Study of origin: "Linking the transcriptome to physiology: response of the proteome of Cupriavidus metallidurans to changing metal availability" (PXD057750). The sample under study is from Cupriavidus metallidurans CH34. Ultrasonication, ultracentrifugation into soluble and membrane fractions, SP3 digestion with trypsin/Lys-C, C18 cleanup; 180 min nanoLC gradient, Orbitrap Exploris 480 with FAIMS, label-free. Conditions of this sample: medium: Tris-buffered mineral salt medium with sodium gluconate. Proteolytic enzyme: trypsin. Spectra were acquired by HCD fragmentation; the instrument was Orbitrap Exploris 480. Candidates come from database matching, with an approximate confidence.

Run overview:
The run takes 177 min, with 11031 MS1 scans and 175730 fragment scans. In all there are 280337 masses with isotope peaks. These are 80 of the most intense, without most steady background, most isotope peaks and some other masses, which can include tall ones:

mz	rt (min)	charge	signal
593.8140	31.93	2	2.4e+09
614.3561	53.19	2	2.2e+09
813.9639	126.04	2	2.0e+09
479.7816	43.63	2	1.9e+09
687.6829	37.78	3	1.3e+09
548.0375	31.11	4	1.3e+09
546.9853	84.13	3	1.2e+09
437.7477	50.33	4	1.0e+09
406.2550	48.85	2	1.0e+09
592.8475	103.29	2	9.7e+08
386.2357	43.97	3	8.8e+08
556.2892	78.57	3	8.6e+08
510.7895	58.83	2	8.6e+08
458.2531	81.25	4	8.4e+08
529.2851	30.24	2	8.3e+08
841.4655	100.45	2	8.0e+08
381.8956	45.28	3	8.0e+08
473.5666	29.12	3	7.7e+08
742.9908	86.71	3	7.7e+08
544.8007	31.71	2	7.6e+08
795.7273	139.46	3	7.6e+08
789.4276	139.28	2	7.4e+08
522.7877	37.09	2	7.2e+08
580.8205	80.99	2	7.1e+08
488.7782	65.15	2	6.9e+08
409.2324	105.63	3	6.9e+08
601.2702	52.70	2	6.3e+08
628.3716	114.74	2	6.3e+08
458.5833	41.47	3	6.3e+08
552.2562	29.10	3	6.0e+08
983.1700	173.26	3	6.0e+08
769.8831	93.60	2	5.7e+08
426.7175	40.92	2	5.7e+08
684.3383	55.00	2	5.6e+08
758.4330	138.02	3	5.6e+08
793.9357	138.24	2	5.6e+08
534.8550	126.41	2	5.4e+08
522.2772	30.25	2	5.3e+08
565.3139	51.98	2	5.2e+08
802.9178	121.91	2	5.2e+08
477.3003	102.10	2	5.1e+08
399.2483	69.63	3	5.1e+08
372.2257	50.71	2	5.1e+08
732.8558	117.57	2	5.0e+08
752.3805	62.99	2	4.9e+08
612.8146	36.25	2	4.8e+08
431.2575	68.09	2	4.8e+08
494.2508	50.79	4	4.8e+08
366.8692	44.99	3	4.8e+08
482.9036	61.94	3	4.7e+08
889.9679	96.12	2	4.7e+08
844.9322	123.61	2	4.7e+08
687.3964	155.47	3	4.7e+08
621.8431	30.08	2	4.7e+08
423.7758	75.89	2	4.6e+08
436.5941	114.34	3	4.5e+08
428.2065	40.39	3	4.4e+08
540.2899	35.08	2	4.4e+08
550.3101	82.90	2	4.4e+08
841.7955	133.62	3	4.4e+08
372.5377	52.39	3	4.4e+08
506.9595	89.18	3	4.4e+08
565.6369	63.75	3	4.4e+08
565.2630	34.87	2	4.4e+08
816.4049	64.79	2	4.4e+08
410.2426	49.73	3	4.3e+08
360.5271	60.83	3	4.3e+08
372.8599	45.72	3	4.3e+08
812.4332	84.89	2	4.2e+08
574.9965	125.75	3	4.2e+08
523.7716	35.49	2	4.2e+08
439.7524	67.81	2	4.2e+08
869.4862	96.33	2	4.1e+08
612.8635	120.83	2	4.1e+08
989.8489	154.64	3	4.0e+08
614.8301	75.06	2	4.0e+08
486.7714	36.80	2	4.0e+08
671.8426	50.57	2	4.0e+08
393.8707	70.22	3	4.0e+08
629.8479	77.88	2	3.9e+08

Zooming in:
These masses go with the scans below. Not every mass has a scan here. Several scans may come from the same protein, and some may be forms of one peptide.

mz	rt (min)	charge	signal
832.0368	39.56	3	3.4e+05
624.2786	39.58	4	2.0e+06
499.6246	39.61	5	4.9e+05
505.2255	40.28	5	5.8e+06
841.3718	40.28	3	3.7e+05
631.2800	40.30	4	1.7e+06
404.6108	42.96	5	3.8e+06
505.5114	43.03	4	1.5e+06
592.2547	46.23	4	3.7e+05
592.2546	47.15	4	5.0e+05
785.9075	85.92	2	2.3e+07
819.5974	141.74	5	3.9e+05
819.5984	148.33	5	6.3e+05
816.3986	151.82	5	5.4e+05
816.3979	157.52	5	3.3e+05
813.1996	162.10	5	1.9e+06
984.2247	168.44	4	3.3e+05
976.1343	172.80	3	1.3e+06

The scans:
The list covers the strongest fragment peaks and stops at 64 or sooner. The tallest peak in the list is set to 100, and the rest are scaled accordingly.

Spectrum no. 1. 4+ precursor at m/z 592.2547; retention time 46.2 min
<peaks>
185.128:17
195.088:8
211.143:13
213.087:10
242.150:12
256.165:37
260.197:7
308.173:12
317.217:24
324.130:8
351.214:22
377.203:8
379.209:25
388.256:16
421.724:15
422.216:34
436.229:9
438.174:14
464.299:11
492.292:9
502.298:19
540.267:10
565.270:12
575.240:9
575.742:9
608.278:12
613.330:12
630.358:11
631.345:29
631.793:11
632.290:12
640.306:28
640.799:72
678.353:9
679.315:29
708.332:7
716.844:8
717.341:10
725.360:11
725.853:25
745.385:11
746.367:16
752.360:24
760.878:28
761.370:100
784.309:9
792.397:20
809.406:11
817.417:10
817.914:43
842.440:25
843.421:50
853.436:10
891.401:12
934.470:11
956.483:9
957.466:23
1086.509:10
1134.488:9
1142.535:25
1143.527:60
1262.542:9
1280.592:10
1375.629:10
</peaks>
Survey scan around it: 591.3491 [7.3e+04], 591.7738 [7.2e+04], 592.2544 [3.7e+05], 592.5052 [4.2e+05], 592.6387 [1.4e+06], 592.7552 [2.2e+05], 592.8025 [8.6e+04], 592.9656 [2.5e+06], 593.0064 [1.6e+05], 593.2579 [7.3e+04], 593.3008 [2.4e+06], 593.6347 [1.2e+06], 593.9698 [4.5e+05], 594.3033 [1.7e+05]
Proposed peptides: {"AGDHC(+57.02)ATAIHDFEGDQTYTEK": 0.60, "something else": 0.40}
Fragment ions: y3 377.203 | y4 540.267 | b8 784.309 | b11++ 575.240 | y6-NH3 752.360 | b11++ iso1 575.742
Probable co-eluting peptide: AAIAGLHGENPDQNAGIK, charge 3, m/z 592.64; its peaks: b3 256.165 | y2 260.197 | y3 317.217 | y4 388.256 | y5 502.298 | y6 630.358 | y7 745.385 | y8 842.440 | b10 934.470 | y9 956.483

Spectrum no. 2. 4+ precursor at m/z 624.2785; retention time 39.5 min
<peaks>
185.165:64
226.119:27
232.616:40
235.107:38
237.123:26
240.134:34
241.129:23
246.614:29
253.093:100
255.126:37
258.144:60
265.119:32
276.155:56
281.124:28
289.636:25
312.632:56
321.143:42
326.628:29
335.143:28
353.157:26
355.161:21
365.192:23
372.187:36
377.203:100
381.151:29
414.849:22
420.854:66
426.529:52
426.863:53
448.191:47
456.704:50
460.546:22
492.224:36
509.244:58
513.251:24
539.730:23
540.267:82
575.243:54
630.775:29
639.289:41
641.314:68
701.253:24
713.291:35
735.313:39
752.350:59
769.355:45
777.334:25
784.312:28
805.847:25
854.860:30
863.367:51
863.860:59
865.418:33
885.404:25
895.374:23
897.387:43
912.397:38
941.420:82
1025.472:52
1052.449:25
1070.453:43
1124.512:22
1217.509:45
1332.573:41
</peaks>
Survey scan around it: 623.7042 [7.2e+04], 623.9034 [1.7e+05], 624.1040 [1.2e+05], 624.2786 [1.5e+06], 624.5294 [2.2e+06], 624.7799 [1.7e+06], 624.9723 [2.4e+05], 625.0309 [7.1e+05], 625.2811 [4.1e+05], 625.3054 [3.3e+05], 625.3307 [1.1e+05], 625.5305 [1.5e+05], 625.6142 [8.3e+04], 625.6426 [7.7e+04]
Proposed peptides: {"KAGDHC(+57.02)ATAIHDFEGDQTYTEK": 0.99}
Fragment ions: y2 276.155 | y3 377.203 | y4 540.267 | y5 641.314 | y8 941.420 | y9 1070.453 | y10 1217.509 | y11 1332.573 | y12++ 735.313 | b4 372.187 | b5 509.244 | b5++ 255.126 | b6++ 335.143 | b8+++ 281.124 | b9 912.397 | b9++ 456.704 | b10 1025.472 | b10++ 513.251 | b12++ 639.289 | b12+++ 426.529 | b14++ 777.334 | b15++ 805.847 | b16++ 863.367 | y2-H2O 258.144 | y6-NH3 752.350 | y9-H2O 1052.449 | b3-NH3 240.134 | b4-NH3 355.161 | b5-NH3 492.224 | b5-NH3++ 246.614 | b6-NH3++ 326.628 | b9-NH3 895.374 | b9-NH3++ 448.191 | b12-NH3++ 630.775 | b16-NH3++ 854.860 | internal TY-CO 237.123 | internal DH 253.093 | internal TY 265.119 | internal AGDH 381.151 | b12+++ iso1 426.863

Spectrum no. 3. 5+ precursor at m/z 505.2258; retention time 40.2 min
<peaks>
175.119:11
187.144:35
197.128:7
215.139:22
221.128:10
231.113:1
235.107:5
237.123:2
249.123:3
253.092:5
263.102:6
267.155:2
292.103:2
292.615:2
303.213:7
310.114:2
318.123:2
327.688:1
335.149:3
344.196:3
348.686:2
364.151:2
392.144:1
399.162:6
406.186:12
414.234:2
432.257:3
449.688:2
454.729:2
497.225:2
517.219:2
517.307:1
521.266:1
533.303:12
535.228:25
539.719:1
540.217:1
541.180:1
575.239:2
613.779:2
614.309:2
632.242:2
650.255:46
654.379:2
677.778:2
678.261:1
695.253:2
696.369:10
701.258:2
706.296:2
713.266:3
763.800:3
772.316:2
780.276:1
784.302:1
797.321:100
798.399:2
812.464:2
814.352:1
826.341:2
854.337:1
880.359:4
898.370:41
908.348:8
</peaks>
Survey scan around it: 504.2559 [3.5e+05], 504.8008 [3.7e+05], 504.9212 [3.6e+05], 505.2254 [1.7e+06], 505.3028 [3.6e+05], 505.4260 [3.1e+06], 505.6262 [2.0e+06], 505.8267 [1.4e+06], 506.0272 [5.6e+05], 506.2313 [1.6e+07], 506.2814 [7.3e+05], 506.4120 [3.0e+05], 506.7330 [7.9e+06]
Proposed peptides: {"AGDHC(+57.02)ATAIHDFEGDQTYTEKR": 0.90}
Fragment ions: y1 175.119 | y2 303.213 | y3 432.257 | y4 533.303 | y4++ 267.155 | y5 696.369 | y5++ 348.686 | y10++ 613.779 | b5 541.180 | b7 713.266 | b8 784.302 | b11++ 575.239 | y7-NH3++ 454.729 | b7-H2O 695.253 | b16-H2O++ 854.337

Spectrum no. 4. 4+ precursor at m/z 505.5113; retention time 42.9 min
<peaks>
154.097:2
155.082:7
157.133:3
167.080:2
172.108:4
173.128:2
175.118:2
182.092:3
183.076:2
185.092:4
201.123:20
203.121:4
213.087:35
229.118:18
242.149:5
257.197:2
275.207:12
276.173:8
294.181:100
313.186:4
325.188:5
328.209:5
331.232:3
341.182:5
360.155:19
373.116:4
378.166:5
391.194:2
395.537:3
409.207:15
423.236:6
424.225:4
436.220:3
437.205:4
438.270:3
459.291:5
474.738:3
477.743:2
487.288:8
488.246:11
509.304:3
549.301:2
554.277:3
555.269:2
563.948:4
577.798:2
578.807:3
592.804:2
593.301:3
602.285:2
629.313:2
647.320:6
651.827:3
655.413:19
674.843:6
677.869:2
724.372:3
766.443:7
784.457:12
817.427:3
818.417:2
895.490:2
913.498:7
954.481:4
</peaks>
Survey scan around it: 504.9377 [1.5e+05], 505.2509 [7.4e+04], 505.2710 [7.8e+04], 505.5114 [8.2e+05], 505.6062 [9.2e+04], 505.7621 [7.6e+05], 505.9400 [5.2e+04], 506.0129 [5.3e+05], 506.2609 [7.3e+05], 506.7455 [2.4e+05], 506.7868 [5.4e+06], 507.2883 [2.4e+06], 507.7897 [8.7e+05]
Proposed peptides: {"QALQMVGHTVHAVC(+57.02)PDKK": 0.99}
Fragment ions: y2 275.207 | y4 487.288 | y5 647.320 | y7 817.427 | y7++ 409.207 | y8 954.481 | y8++ 477.743 | y10++ 577.798 | y12++ 674.843 | y13++ 724.372 | b3 313.186 | y2-H2O 257.197 | y5-H2O 629.313 | b2-H2O 182.092 | b2-NH3 183.076 | b4-H2O 423.236 | b4-NH3 424.225 | b5-H2O 554.277 | b5-NH3 555.269 | b9-H2O++ 474.738 | b11-H2O++ 592.804 | b11-NH3++ 593.301 | b13-H2O++ 677.869 | a2 172.108 | internal PDK 341.182 | internal C(+57.02)PD 373.116

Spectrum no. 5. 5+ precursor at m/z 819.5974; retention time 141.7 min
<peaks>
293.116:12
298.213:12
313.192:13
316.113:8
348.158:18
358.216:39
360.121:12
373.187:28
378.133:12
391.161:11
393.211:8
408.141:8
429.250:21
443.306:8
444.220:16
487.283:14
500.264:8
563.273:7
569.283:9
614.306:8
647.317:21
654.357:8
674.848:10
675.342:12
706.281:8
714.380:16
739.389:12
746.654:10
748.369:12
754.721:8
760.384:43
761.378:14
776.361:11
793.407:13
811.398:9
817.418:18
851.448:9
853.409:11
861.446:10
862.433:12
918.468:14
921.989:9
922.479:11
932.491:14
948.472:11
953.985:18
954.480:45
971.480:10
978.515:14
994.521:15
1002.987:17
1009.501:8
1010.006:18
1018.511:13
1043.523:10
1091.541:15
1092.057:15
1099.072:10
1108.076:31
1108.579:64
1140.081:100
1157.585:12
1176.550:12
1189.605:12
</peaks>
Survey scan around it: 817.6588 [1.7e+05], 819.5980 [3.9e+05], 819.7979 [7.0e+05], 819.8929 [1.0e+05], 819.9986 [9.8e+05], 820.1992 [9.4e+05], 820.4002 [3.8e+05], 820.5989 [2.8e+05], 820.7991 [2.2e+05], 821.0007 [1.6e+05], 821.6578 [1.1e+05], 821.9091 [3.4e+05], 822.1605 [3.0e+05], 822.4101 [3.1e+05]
Against scan 4, the neutral mass is about 2074.93 Da heavier. Shared peaks include that scan's y4, y5, y7, y8 and y12++.
Proposed peptides: {"ILMLAGDFAEDYETM(+15.99)VPFQALQM(+15.99)VGHTVHAVC(+57.02)PDKK": 0.90}
Fragment ions: y4 487.283 | y5 647.317 | y7 817.418 | y8 954.480 | y12++ 674.848 | y16++ 918.468 | y17++ 953.985 | y19++ 1091.541 | y20++ 1140.081 | y20+++ 760.384 | y21++ 1189.605 | y21+++ 793.407 | b3 358.216 | b7 714.380 | b8 861.446 | b9 932.491 | b11 1176.550 | y10-NH3++ 569.283 | y15-NH3++ 853.409 | y17-CH4SO++ 921.989 | y18-NH3++ 1009.501 | y20-CH4SO++ 1108.076 | b10-H2O 1043.523 | internal AED 316.113 | internal TM(+15.99)V 348.158 | internal ETM(+15.99)-H2O 360.121 | internal PFQ 373.187 | internal ETM(+15.99) 378.133 | internal AGDF 391.161 | internal EDY 408.141 | internal LMLA 429.250 | internal PFQA 444.220 | y18-NH3++ iso1 1010.006 | y20-CH4SO++ iso1 1108.579

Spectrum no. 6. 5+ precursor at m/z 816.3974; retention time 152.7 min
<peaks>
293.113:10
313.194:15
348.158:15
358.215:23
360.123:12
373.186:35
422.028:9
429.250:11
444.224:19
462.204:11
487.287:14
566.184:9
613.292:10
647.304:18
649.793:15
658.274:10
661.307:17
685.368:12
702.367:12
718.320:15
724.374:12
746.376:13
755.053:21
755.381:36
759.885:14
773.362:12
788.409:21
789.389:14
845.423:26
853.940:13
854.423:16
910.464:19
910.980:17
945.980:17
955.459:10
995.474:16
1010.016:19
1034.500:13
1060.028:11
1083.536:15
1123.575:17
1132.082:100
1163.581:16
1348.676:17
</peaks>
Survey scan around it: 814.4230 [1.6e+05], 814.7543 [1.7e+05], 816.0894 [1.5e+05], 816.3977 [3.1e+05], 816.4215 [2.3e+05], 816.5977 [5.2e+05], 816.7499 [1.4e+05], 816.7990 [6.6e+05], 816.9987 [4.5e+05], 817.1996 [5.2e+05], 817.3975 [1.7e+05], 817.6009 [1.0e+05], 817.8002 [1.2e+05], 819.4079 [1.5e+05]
Relative to scan 5, this peptide measures about 16.00 Da lighter. Recurring here: that scan's b3 and y4. Moved by the same mass, divided by the ion's charge: that scan's y16++ to 910.464, y17++ to 945.980, y19++ to 1083.536, y20++ to 1132.082, y20+++ to 755.053.
Proposed peptides: {"ILMLAGDFAEDYETM(+15.99)VPFQALQMVGHTVHAVC(+57.02)PDKK": 0.85, "ILM(+15.99)LAGDFAEDYETMVPFQALQMVGHTVHAVC(+57.02)PDKK": 0.05}
Positional isomers that this scan does not fully resolve.
Fragment ions (first sequence): y4 487.287 | y6 746.376 | y12 1348.676 | y13++ 724.374 | y15++ 853.940 | y16++ 910.464 | y17++ 945.980 | y18++ 1010.016 | y19++ 1083.536 | y20++ 1132.082 | y20+++ 755.053 | b3 358.215 | y15-NH3++ 845.423 | y20-NH3++ 1123.575 | internal YE 293.113 | internal TM(+15.99)V 348.158 | internal PFQ 373.186 | internal LMLA 429.250 | internal PFQA 444.224 | internal PFQALQ 685.368 | y20+++ iso1 755.381

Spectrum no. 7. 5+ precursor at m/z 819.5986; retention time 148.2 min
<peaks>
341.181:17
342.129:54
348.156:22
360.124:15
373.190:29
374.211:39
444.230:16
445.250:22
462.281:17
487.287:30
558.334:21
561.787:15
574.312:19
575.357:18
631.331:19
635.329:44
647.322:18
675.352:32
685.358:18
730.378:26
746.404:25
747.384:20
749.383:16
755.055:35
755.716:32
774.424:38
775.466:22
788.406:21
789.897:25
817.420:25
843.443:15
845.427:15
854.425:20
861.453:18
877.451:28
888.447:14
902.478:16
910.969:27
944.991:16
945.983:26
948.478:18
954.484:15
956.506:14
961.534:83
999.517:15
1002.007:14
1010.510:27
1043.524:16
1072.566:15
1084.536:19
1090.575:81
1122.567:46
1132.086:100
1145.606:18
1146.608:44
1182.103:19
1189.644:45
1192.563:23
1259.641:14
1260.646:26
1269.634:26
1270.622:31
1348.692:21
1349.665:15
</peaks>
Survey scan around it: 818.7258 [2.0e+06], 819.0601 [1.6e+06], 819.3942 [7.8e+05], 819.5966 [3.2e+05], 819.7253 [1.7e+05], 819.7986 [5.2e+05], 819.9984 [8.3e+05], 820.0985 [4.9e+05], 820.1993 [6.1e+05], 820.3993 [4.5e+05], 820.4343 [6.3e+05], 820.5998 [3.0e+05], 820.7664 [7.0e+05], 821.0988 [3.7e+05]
The same precursor as scan 5, but 6 min later. A modification may sit on another residue here, which would move the fragments between the two sites. The peaks in common include scan 5's y5, y7 and y8.
Proposed peptides: {"ILM(+15.99)LAGDFAEDYETM(+15.99)VPFQALQMVGHTVHAVC(+57.02)PDKK": 0.90}
Fragment ions: y5 647.322 | y7 817.420 | y8 954.484 | y12 1348.692 | y14++ 789.897 | y17++ 945.983 | y20++ 1132.086 | y20+++ 755.055 | b3 374.211 | b4 487.287 | b5 558.334 | b7 730.378 | b8 877.451 | b9 948.478 | b11 1192.563 | y15-NH3++ 845.427 | internal PDK 341.181 | internal FAE 348.156 | internal PFQ 373.190 | internal ALQM 444.230 | internal LM(+15.99)LA 445.250
Probable co-eluting peptide: VPHNLNVSFNFVEGESLIMAIK, charge 3, m/z 820.10; its peaks: y5 575.357 | b7 774.424 | b8 861.453 | y9 961.534 | y10 1090.575 | b10 1122.567 | y11 1189.644 | b11 1269.634

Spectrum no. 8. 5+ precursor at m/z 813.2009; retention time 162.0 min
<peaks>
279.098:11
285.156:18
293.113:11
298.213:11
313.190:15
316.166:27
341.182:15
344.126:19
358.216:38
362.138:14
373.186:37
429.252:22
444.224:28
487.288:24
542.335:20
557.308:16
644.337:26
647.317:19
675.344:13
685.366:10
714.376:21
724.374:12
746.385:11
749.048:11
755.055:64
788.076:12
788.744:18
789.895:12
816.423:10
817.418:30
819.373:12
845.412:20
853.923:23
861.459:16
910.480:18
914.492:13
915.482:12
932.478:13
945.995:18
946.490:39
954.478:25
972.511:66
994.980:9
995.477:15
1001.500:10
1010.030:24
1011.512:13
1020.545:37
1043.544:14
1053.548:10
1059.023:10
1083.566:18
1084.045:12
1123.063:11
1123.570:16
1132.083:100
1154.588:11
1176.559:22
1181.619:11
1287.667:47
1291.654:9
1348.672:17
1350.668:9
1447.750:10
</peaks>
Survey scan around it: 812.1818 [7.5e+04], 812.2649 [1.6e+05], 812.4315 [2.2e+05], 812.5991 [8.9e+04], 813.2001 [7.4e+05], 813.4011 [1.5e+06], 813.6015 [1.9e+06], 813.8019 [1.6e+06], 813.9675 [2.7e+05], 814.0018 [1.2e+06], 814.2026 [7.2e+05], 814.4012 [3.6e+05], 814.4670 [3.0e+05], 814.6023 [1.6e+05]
Relative to scan 6, this peptide measures about 15.98 Da lighter. Recurring here: scan 6's y12, y13++, y15++, y16++, y17++, y18++, y20++ and y20+++.
Proposed peptides: {"ILMLAGDFAEDYETMVPFQALQMVGHTVHAVC(+57.02)PDKK": 0.99}
Fragment ions: y4 487.288 | y5 647.317 | y6 746.385 | y7 817.418 | y8 954.478 | y9 1053.548 | y10 1154.588 | y11 1291.654 | y12 1348.672 | y13 1447.750 | y13++ 724.374 | y14++ 789.895 | y15++ 853.923 | y16++ 910.480 | y17++ 945.995 | y18++ 1010.030 | y19++ 1083.566 | y20++ 1132.083 | y20+++ 755.055 | y21++ 1181.619 | y21+++ 788.076 | b3 358.216 | b5 542.335 | b7 714.376 | b8 861.459 | b9 932.478 | b11 1176.559 | y15-NH3++ 845.412 | y18-NH3++ 1001.500 | y20-H2O++ 1123.063 | y20-NH3++ 1123.570 | b9-H2O 914.492 | internal DY 279.098 | internal YE 293.113 | internal MLA 316.166 | internal PDK 341.182 | internal ETM-H2O 344.126 | internal ETM 362.138 | internal PFQ 373.186 | internal LMLA 429.252 | internal PFQA 444.224 | internal PFQAL 557.308 | internal PFQALQ 685.366 | y17++ iso1 946.490

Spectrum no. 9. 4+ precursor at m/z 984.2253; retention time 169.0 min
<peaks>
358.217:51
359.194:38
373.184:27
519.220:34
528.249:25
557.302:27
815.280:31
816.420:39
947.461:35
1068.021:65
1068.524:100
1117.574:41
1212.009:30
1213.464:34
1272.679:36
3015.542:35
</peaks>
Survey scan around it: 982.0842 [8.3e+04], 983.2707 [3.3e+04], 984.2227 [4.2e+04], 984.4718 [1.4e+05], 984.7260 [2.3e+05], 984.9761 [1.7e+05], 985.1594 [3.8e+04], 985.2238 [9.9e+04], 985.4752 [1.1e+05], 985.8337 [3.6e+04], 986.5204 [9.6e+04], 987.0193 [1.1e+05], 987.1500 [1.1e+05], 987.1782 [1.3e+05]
Against scan 8, the neutral mass is about 128.10 Da lighter. Shared peaks include that scan's b3. Shifted by that mass, divided by the ion's charge: that scan's y4 to 359.194 (y3 here), y5 to 519.220 (y4 here), y20++ to 1068.021 (y19++ here), y21++ to 1117.574 (y20++ here).
Proposed peptides: {"ILMLAGDFAEDYETMVPFQALQMVGHTVHAVC(+57.02)PDK": 0.60, "something else": 0.40}
Fragment ions: y3 359.194 | y4 519.220 | y19++ 1068.021 | y20++ 1117.574 | b3 358.217 | y19++ iso1 1068.524

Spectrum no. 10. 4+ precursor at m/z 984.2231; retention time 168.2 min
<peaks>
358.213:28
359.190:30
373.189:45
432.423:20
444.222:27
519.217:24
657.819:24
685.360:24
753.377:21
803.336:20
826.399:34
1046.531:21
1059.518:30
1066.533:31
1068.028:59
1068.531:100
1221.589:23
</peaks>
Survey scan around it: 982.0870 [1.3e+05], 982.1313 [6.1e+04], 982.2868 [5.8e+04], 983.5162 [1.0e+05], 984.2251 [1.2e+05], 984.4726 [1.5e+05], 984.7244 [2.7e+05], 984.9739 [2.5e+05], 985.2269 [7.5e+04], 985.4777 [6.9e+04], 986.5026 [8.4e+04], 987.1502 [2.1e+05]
Against scan 8, the neutral mass is about 128.10 Da lighter. Recurring here: that scan's b3. Shifted by that mass, divided by the ion's charge: scan 8's y4 to 359.190 (y3 here), y5 to 519.217 (y4 here), y20++ to 1068.028 (y19++ here).
Proposed peptides: {"ILMLAGDFAEDYETMVPFQALQMVGHTVHAVC(+57.02)PDK": 0.60, "something else": 0.40}
Fragment ions: y3 359.190 | y4 519.217 | y7 826.399 | y19++ 1068.028 | b3 358.213 | y19-NH3++ 1059.518 | internal LQM 373.189 | internal PFQA 444.222 | internal PFQALQ 685.360 | y19++ iso1 1068.531

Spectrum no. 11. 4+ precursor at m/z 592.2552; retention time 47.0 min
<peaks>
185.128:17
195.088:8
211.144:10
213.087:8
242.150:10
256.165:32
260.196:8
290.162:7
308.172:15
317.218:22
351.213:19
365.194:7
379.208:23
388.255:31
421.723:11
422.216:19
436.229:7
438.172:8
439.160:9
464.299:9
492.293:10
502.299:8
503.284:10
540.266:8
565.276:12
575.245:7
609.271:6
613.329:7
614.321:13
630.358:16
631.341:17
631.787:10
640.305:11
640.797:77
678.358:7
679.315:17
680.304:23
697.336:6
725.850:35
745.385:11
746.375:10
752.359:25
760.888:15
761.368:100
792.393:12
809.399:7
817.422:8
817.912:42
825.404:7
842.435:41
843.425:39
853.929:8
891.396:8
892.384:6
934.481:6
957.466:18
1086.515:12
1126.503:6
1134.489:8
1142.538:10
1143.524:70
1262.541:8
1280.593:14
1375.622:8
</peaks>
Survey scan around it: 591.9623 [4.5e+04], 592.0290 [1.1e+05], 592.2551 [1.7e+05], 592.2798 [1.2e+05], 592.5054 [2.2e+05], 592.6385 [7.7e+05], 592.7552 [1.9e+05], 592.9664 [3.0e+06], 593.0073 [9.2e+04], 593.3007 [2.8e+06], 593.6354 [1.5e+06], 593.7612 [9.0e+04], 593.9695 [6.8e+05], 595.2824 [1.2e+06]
Proposed peptides: {"AGDHC(+57.02)ATAIHDFEGDQTYTEK": 0.60, "something else": 0.40}
Fragment ions: y4 540.266 | y10++ 609.271 | b11++ 575.245 | y6-NH3 752.359
Probable co-eluting peptide: AAIAGLHGENPDQNAGIK, charge 3, m/z 592.64; its peaks: b3 256.165 | y2 260.196 | y3 317.218 | y4 388.255 | y5 502.299 | y6 630.358 | y7 745.385 | y8 842.435 | y11 1142.538

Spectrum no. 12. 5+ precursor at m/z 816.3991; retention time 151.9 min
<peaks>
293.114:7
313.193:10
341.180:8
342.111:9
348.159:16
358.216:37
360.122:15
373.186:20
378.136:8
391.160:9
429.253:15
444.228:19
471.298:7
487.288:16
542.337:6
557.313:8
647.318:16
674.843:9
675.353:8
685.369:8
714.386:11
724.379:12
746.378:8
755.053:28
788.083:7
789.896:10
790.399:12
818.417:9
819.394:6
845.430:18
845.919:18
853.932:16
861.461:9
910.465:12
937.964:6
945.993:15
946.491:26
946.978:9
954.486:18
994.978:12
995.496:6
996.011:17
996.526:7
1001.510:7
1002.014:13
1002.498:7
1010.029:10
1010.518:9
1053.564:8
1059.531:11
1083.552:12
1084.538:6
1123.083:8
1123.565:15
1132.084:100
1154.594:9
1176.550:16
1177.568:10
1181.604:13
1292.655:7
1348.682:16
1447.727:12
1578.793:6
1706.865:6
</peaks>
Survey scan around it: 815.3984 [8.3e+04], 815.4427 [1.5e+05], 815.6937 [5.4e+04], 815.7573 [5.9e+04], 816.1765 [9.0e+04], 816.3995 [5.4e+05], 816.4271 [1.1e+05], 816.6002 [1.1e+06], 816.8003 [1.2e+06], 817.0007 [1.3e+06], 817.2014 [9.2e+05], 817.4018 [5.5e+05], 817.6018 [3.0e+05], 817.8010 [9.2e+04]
The same precursor as scan 6. Recurring here: that scan's y13++, y15++, y16++, y17++, y18++, y19++, y20++ and y20+++.
Proposed peptides: {"ILMLAGDFAEDYETM(+15.99)VPFQALQMVGHTVHAVC(+57.02)PDKK": 0.99}
Fragment ions: y4 487.288 | y5 647.318 | y6 746.378 | y8 954.486 | y9 1053.564 | y10 1154.594 | y12 1348.682 | y12++ 674.843 | y13 1447.727 | y13++ 724.379 | y14 1578.793 | y14++ 789.896 | y15 1706.865 | y15++ 853.932 | y16++ 910.465 | y17++ 945.993 | y18++ 1010.029 | y19++ 1083.552 | y20++ 1132.084 | y20+++ 755.053 | y21++ 1181.604 | y21+++ 788.083 | b3 358.216 | b4 471.298 | b5 542.337 | b7 714.386 | b8 861.461 | b11 1176.550 | y15-NH3++ 845.430 | y18-NH3++ 1001.510 | y20-H2O++ 1123.083 | y20-NH3++ 1123.565 | internal YE 293.114 | internal PDK 341.180 | internal TM(+15.99)V 348.159 | internal ETM(+15.99)-H2O 360.122 | internal PFQ 373.186 | internal ETM(+15.99) 378.136 | internal AGDF 391.160 | internal LMLA 429.253 | internal PFQA 444.228 | internal PFQALQ 685.369 | y14++ iso1 790.399 | y17++ iso1 946.491 | y18-NH3++ iso1 1002.014

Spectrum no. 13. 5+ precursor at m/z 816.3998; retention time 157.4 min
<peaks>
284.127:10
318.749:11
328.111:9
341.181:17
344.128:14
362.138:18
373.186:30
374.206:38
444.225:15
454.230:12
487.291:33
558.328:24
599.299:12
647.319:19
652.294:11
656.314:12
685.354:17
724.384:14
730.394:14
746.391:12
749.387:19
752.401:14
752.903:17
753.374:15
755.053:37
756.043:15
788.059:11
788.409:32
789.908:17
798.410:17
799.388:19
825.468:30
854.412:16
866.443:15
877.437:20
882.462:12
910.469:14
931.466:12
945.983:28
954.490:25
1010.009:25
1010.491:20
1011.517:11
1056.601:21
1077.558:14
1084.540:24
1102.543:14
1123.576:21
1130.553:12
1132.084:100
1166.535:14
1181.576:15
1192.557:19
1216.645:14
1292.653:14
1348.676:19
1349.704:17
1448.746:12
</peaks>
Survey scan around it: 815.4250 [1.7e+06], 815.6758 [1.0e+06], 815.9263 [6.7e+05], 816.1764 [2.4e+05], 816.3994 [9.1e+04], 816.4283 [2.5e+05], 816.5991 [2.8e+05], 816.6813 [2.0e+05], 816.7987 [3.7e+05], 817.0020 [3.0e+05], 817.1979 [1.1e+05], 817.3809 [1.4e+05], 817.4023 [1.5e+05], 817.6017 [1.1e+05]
Same precursor as scan 12, but 6 min later. A modification may sit on another residue here, which would move the fragments between the two sites. Recurring here: that scan's y12, y13++, y14++, y16++, y17++, y18++, y20++ and y20+++.
Proposed peptides: {"ILM(+15.99)LAGDFAEDYETMVPFQALQMVGHTVHAVC(+57.02)PDKK": 0.90}
Fragment ions: y5 647.319 | y6 746.391 | y8 954.490 | y12 1348.676 | y13++ 724.384 | y14++ 789.908 | y16++ 910.469 | y17++ 945.983 | y18++ 1010.009 | y20++ 1132.084 | y20+++ 755.053 | b3 374.206 | b4 487.291 | b5 558.328 | b7 730.394 | b8 877.437 | b11 1192.557 | y20-NH3++ 1123.576 | internal PDK 341.181 | internal ETM-H2O 344.128 | internal ETM 362.138 | internal PFQ 373.186 | internal PFQA 444.225

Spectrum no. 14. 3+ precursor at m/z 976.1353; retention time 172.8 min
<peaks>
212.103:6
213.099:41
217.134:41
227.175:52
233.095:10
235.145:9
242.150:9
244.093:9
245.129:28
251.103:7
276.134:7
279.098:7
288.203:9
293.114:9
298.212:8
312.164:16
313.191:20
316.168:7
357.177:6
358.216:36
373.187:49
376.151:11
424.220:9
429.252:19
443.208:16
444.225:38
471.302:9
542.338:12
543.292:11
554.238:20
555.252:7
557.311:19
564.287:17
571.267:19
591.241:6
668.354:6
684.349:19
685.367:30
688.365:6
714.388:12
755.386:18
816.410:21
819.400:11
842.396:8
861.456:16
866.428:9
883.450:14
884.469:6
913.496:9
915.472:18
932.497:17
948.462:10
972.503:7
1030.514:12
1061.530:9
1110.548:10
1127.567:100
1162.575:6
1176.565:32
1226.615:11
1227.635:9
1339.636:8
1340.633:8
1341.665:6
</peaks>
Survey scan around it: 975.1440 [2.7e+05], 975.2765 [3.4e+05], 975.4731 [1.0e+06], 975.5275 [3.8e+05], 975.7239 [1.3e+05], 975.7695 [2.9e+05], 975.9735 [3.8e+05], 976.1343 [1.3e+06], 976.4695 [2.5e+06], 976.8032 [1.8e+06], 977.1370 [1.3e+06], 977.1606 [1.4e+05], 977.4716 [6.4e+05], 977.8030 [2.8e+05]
Compared with scan 8, this peptide measures about 1135.58 Da lighter. Recurring here: that scan's b3, b5, b7, b8, b9 and b11. Moved by the same mass, divided by the ion's charge: that scan's y13 to 312.164 (y3 here), y20++ to 564.287 (y10++ here).
Proposed peptides: {"ILMLAGDFAEDYETMVPFQALQMVGH": 0.99}
Fragment ions: y2 213.099 | y3 312.164 | y4 443.208 | y5 571.267 | y6 684.349 | y7 755.386 | y8 883.450 | y9 1030.514 | y10 1127.567 | y10++ 564.287 | b2 227.175 | b3 358.216 | b4 471.302 | b5 542.338 | b7 714.388 | b8 861.456 | b9 932.497 | b10 1061.530 | b11 1176.565 | b12 1339.636 | y5-NH3 554.238 | y8-NH3 866.428 | y10-NH3 1110.548 | y12-NH3 1340.633 | internal PF-CO 217.134 | internal TM 233.095 | internal LQ 242.150 | internal AGD 244.093 | internal PF 245.129 | internal DY-CO 251.103 | internal FQ 276.134 | internal DY 279.098 | internal YE 293.114 | internal MLA 316.168 | internal LAGD 357.177 | internal PFQ 373.187 | internal LMLA 429.252 | internal PFQA 444.225 | internal PFQAL 557.311 | internal PFQALQ 685.367

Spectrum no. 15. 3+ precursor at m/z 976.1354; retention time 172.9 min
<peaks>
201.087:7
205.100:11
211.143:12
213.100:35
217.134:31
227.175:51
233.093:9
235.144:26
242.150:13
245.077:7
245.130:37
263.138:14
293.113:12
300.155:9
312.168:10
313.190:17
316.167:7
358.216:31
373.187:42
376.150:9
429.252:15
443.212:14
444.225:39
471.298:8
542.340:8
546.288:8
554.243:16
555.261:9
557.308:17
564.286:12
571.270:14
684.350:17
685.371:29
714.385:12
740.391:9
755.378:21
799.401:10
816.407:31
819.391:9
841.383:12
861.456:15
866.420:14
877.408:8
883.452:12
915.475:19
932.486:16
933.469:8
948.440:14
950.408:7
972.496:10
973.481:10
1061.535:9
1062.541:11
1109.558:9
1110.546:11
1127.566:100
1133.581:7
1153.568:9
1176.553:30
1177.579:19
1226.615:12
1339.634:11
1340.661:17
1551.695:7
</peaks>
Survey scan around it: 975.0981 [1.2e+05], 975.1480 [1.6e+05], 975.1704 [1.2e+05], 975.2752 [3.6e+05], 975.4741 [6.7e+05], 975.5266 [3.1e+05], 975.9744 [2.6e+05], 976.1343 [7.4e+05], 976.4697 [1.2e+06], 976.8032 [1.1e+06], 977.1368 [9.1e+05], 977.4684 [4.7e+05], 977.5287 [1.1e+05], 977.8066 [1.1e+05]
Same precursor as scan 14 and at about the same time. Shared peaks include scan 14's y3, y4, y5, y6, y7, y8, y10 and y10++.
Proposed peptides: {"ILMLAGDFAEDYETMVPFQALQMVGH": 0.99}
Fragment ions: y2 213.100 | y3 312.168 | y4 443.212 | y5 571.270 | y6 684.350 | y7 755.378 | y8 883.452 | y10 1127.566 | y10++ 564.286 | y11 1226.615 | b2 227.175 | b3 358.216 | b4 471.298 | b5 542.340 | b7 714.385 | b8 861.456 | b9 932.486 | b10 1061.535 | b11 1176.553 | b12 1339.634 | y5-NH3 554.243 | y8-NH3 866.420 | y10-NH3 1110.546 | y12-NH3 1340.661 | b14-H2O 1551.695 | internal AE 201.087 | internal LQ 242.150 | internal ED 245.077 | internal LM 245.130 | internal YE 293.113 | internal MLA 316.167 | internal PFQ 373.187 | internal LMLA 429.252 | internal PFQA 444.225 | internal PFQAL 557.308 | internal PFQALQ 685.371 | b10 iso1 1062.541

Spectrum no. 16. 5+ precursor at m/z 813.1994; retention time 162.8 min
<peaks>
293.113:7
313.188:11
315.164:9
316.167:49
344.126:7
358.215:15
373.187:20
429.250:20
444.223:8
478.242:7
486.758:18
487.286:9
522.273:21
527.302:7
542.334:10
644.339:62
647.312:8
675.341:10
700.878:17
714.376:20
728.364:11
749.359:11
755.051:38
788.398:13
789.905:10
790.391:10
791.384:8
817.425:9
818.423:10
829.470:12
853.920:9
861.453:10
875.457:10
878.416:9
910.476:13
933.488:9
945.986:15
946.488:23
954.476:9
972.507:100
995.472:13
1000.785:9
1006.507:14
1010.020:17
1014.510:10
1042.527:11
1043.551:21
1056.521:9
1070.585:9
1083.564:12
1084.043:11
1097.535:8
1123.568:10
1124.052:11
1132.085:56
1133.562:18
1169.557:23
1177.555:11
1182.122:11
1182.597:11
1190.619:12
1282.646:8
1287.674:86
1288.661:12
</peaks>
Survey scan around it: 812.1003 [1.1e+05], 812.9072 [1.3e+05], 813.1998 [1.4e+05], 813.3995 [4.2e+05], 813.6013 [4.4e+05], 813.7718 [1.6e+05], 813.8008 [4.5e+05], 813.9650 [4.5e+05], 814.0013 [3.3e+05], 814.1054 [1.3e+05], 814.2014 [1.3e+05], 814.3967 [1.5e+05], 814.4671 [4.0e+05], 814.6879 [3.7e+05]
Same precursor as scan 8. Recurring here: scan 8's y14++, y15++, y16++, y17++, y18++, y19++, y20++ and y20+++.
Proposed peptides: {"ILMLAGDFAEDYETMVPFQALQMVGHTVHAVC(+57.02)PDKK": 0.90}
Fragment ions: y4 487.286 | y5 647.312 | y7 817.425 | y8 954.476 | y14++ 789.905 | y15++ 853.920 | y16++ 910.476 | y17++ 945.986 | y18++ 1010.020 | y19++ 1083.564 | y20++ 1132.085 | y20+++ 755.051 | b3 358.215 | b5 542.334 | b7 714.376 | b8 861.453 | y5-H2O++ 315.164 | y6-H2O 728.364 | y20-NH3++ 1123.568 | y23-H2O++ 1288.661 | internal QAL 313.188 | internal MLA 316.167 | internal PFQ 373.187 | internal LMLA 429.250 | internal PFQA 444.223 | y7 iso1 818.423 | y17++ iso1 946.488
Probable co-eluting peptide: LIIPFAPGGTTDIVGR, charge 2, m/z 813.96; its peaks: y9 875.457 | y10 972.507 | y11 1043.551 | y12 1190.619 | y13 1287.674

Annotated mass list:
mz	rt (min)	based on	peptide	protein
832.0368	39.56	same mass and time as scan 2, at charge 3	KAGDHC(+57.02)ATAIHDFEGDQTYTEK	Intracellular protease/amidase/DJ-1/PfpI family (Q1LRN0)
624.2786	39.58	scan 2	KAGDHC(+57.02)ATAIHDFEGDQTYTEK	Intracellular protease/amidase/DJ-1/PfpI family (Q1LRN0)
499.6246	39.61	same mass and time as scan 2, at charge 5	KAGDHC(+57.02)ATAIHDFEGDQTYTEK	Intracellular protease/amidase/DJ-1/PfpI family (Q1LRN0)
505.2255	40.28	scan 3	AGDHC(+57.02)ATAIHDFEGDQTYTEKR	Intracellular protease/amidase/DJ-1/PfpI family (Q1LRN0)
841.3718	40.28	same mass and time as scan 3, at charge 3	AGDHC(+57.02)ATAIHDFEGDQTYTEKR	Intracellular protease/amidase/DJ-1/PfpI family (Q1LRN0)
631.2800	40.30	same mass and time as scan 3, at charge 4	AGDHC(+57.02)ATAIHDFEGDQTYTEKR	Intracellular protease/amidase/DJ-1/PfpI family (Q1LRN0)
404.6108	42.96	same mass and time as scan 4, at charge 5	QALQMVGHTVHAVC(+57.02)PDKK	Intracellular protease/amidase/DJ-1/PfpI family (Q1LRN0)
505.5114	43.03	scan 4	QALQMVGHTVHAVC(+57.02)PDKK	Intracellular protease/amidase/DJ-1/PfpI family (Q1LRN0)
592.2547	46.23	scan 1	AGDHC(+57.02)ATAIHDFEGDQTYTEK (uncertain)	Intracellular protease/amidase/DJ-1/PfpI family (Q1LRN0), if the peptide is right
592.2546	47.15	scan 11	AGDHC(+57.02)ATAIHDFEGDQTYTEK (uncertain)	Intracellular protease/amidase/DJ-1/PfpI family (Q1LRN0), if the peptide is right
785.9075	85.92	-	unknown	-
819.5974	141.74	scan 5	ILMLAGDFAEDYETM(+15.99)VPFQALQM(+15.99)VGHTVHAVC(+57.02)PDKK	Intracellular protease/amidase/DJ-1/PfpI family (Q1LRN0)
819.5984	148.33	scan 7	ILM(+15.99)LAGDFAEDYETM(+15.99)VPFQALQMVGHTVHAVC(+57.02)PDKK	Intracellular protease/amidase/DJ-1/PfpI family (Q1LRN0)
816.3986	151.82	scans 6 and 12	ILMLAGDFAEDYETM(+15.99)VPFQALQMVGHTVHAVC(+57.02)PDKK	Intracellular protease/amidase/DJ-1/PfpI family (Q1LRN0)
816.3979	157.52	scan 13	ILM(+15.99)LAGDFAEDYETMVPFQALQMVGHTVHAVC(+57.02)PDKK	Intracellular protease/amidase/DJ-1/PfpI family (Q1LRN0)
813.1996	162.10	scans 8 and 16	ILMLAGDFAEDYETMVPFQALQMVGHTVHAVC(+57.02)PDKK	Intracellular protease/amidase/DJ-1/PfpI family (Q1LRN0)
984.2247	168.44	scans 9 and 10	ILMLAGDFAEDYETMVPFQALQMVGHTVHAVC(+57.02)PDK (uncertain)	Intracellular protease/amidase/DJ-1/PfpI family (Q1LRN0), if the peptide is right
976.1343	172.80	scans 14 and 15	ILMLAGDFAEDYETMVPFQALQMVGH	Intracellular protease/amidase/DJ-1/PfpI family (Q1LRN0)

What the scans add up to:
- Scans 2, 3, 4, 5, 6, 7, 8, 12, 13, 14, 15 and 16: 5 peptides of Intracellular protease/amidase/DJ-1/PfpI family (Rmet_0310, Q1LRN0). These scans cover residues 22-79 of its 209 residues. Scans 1, 9, 10 and 11 may belong here too.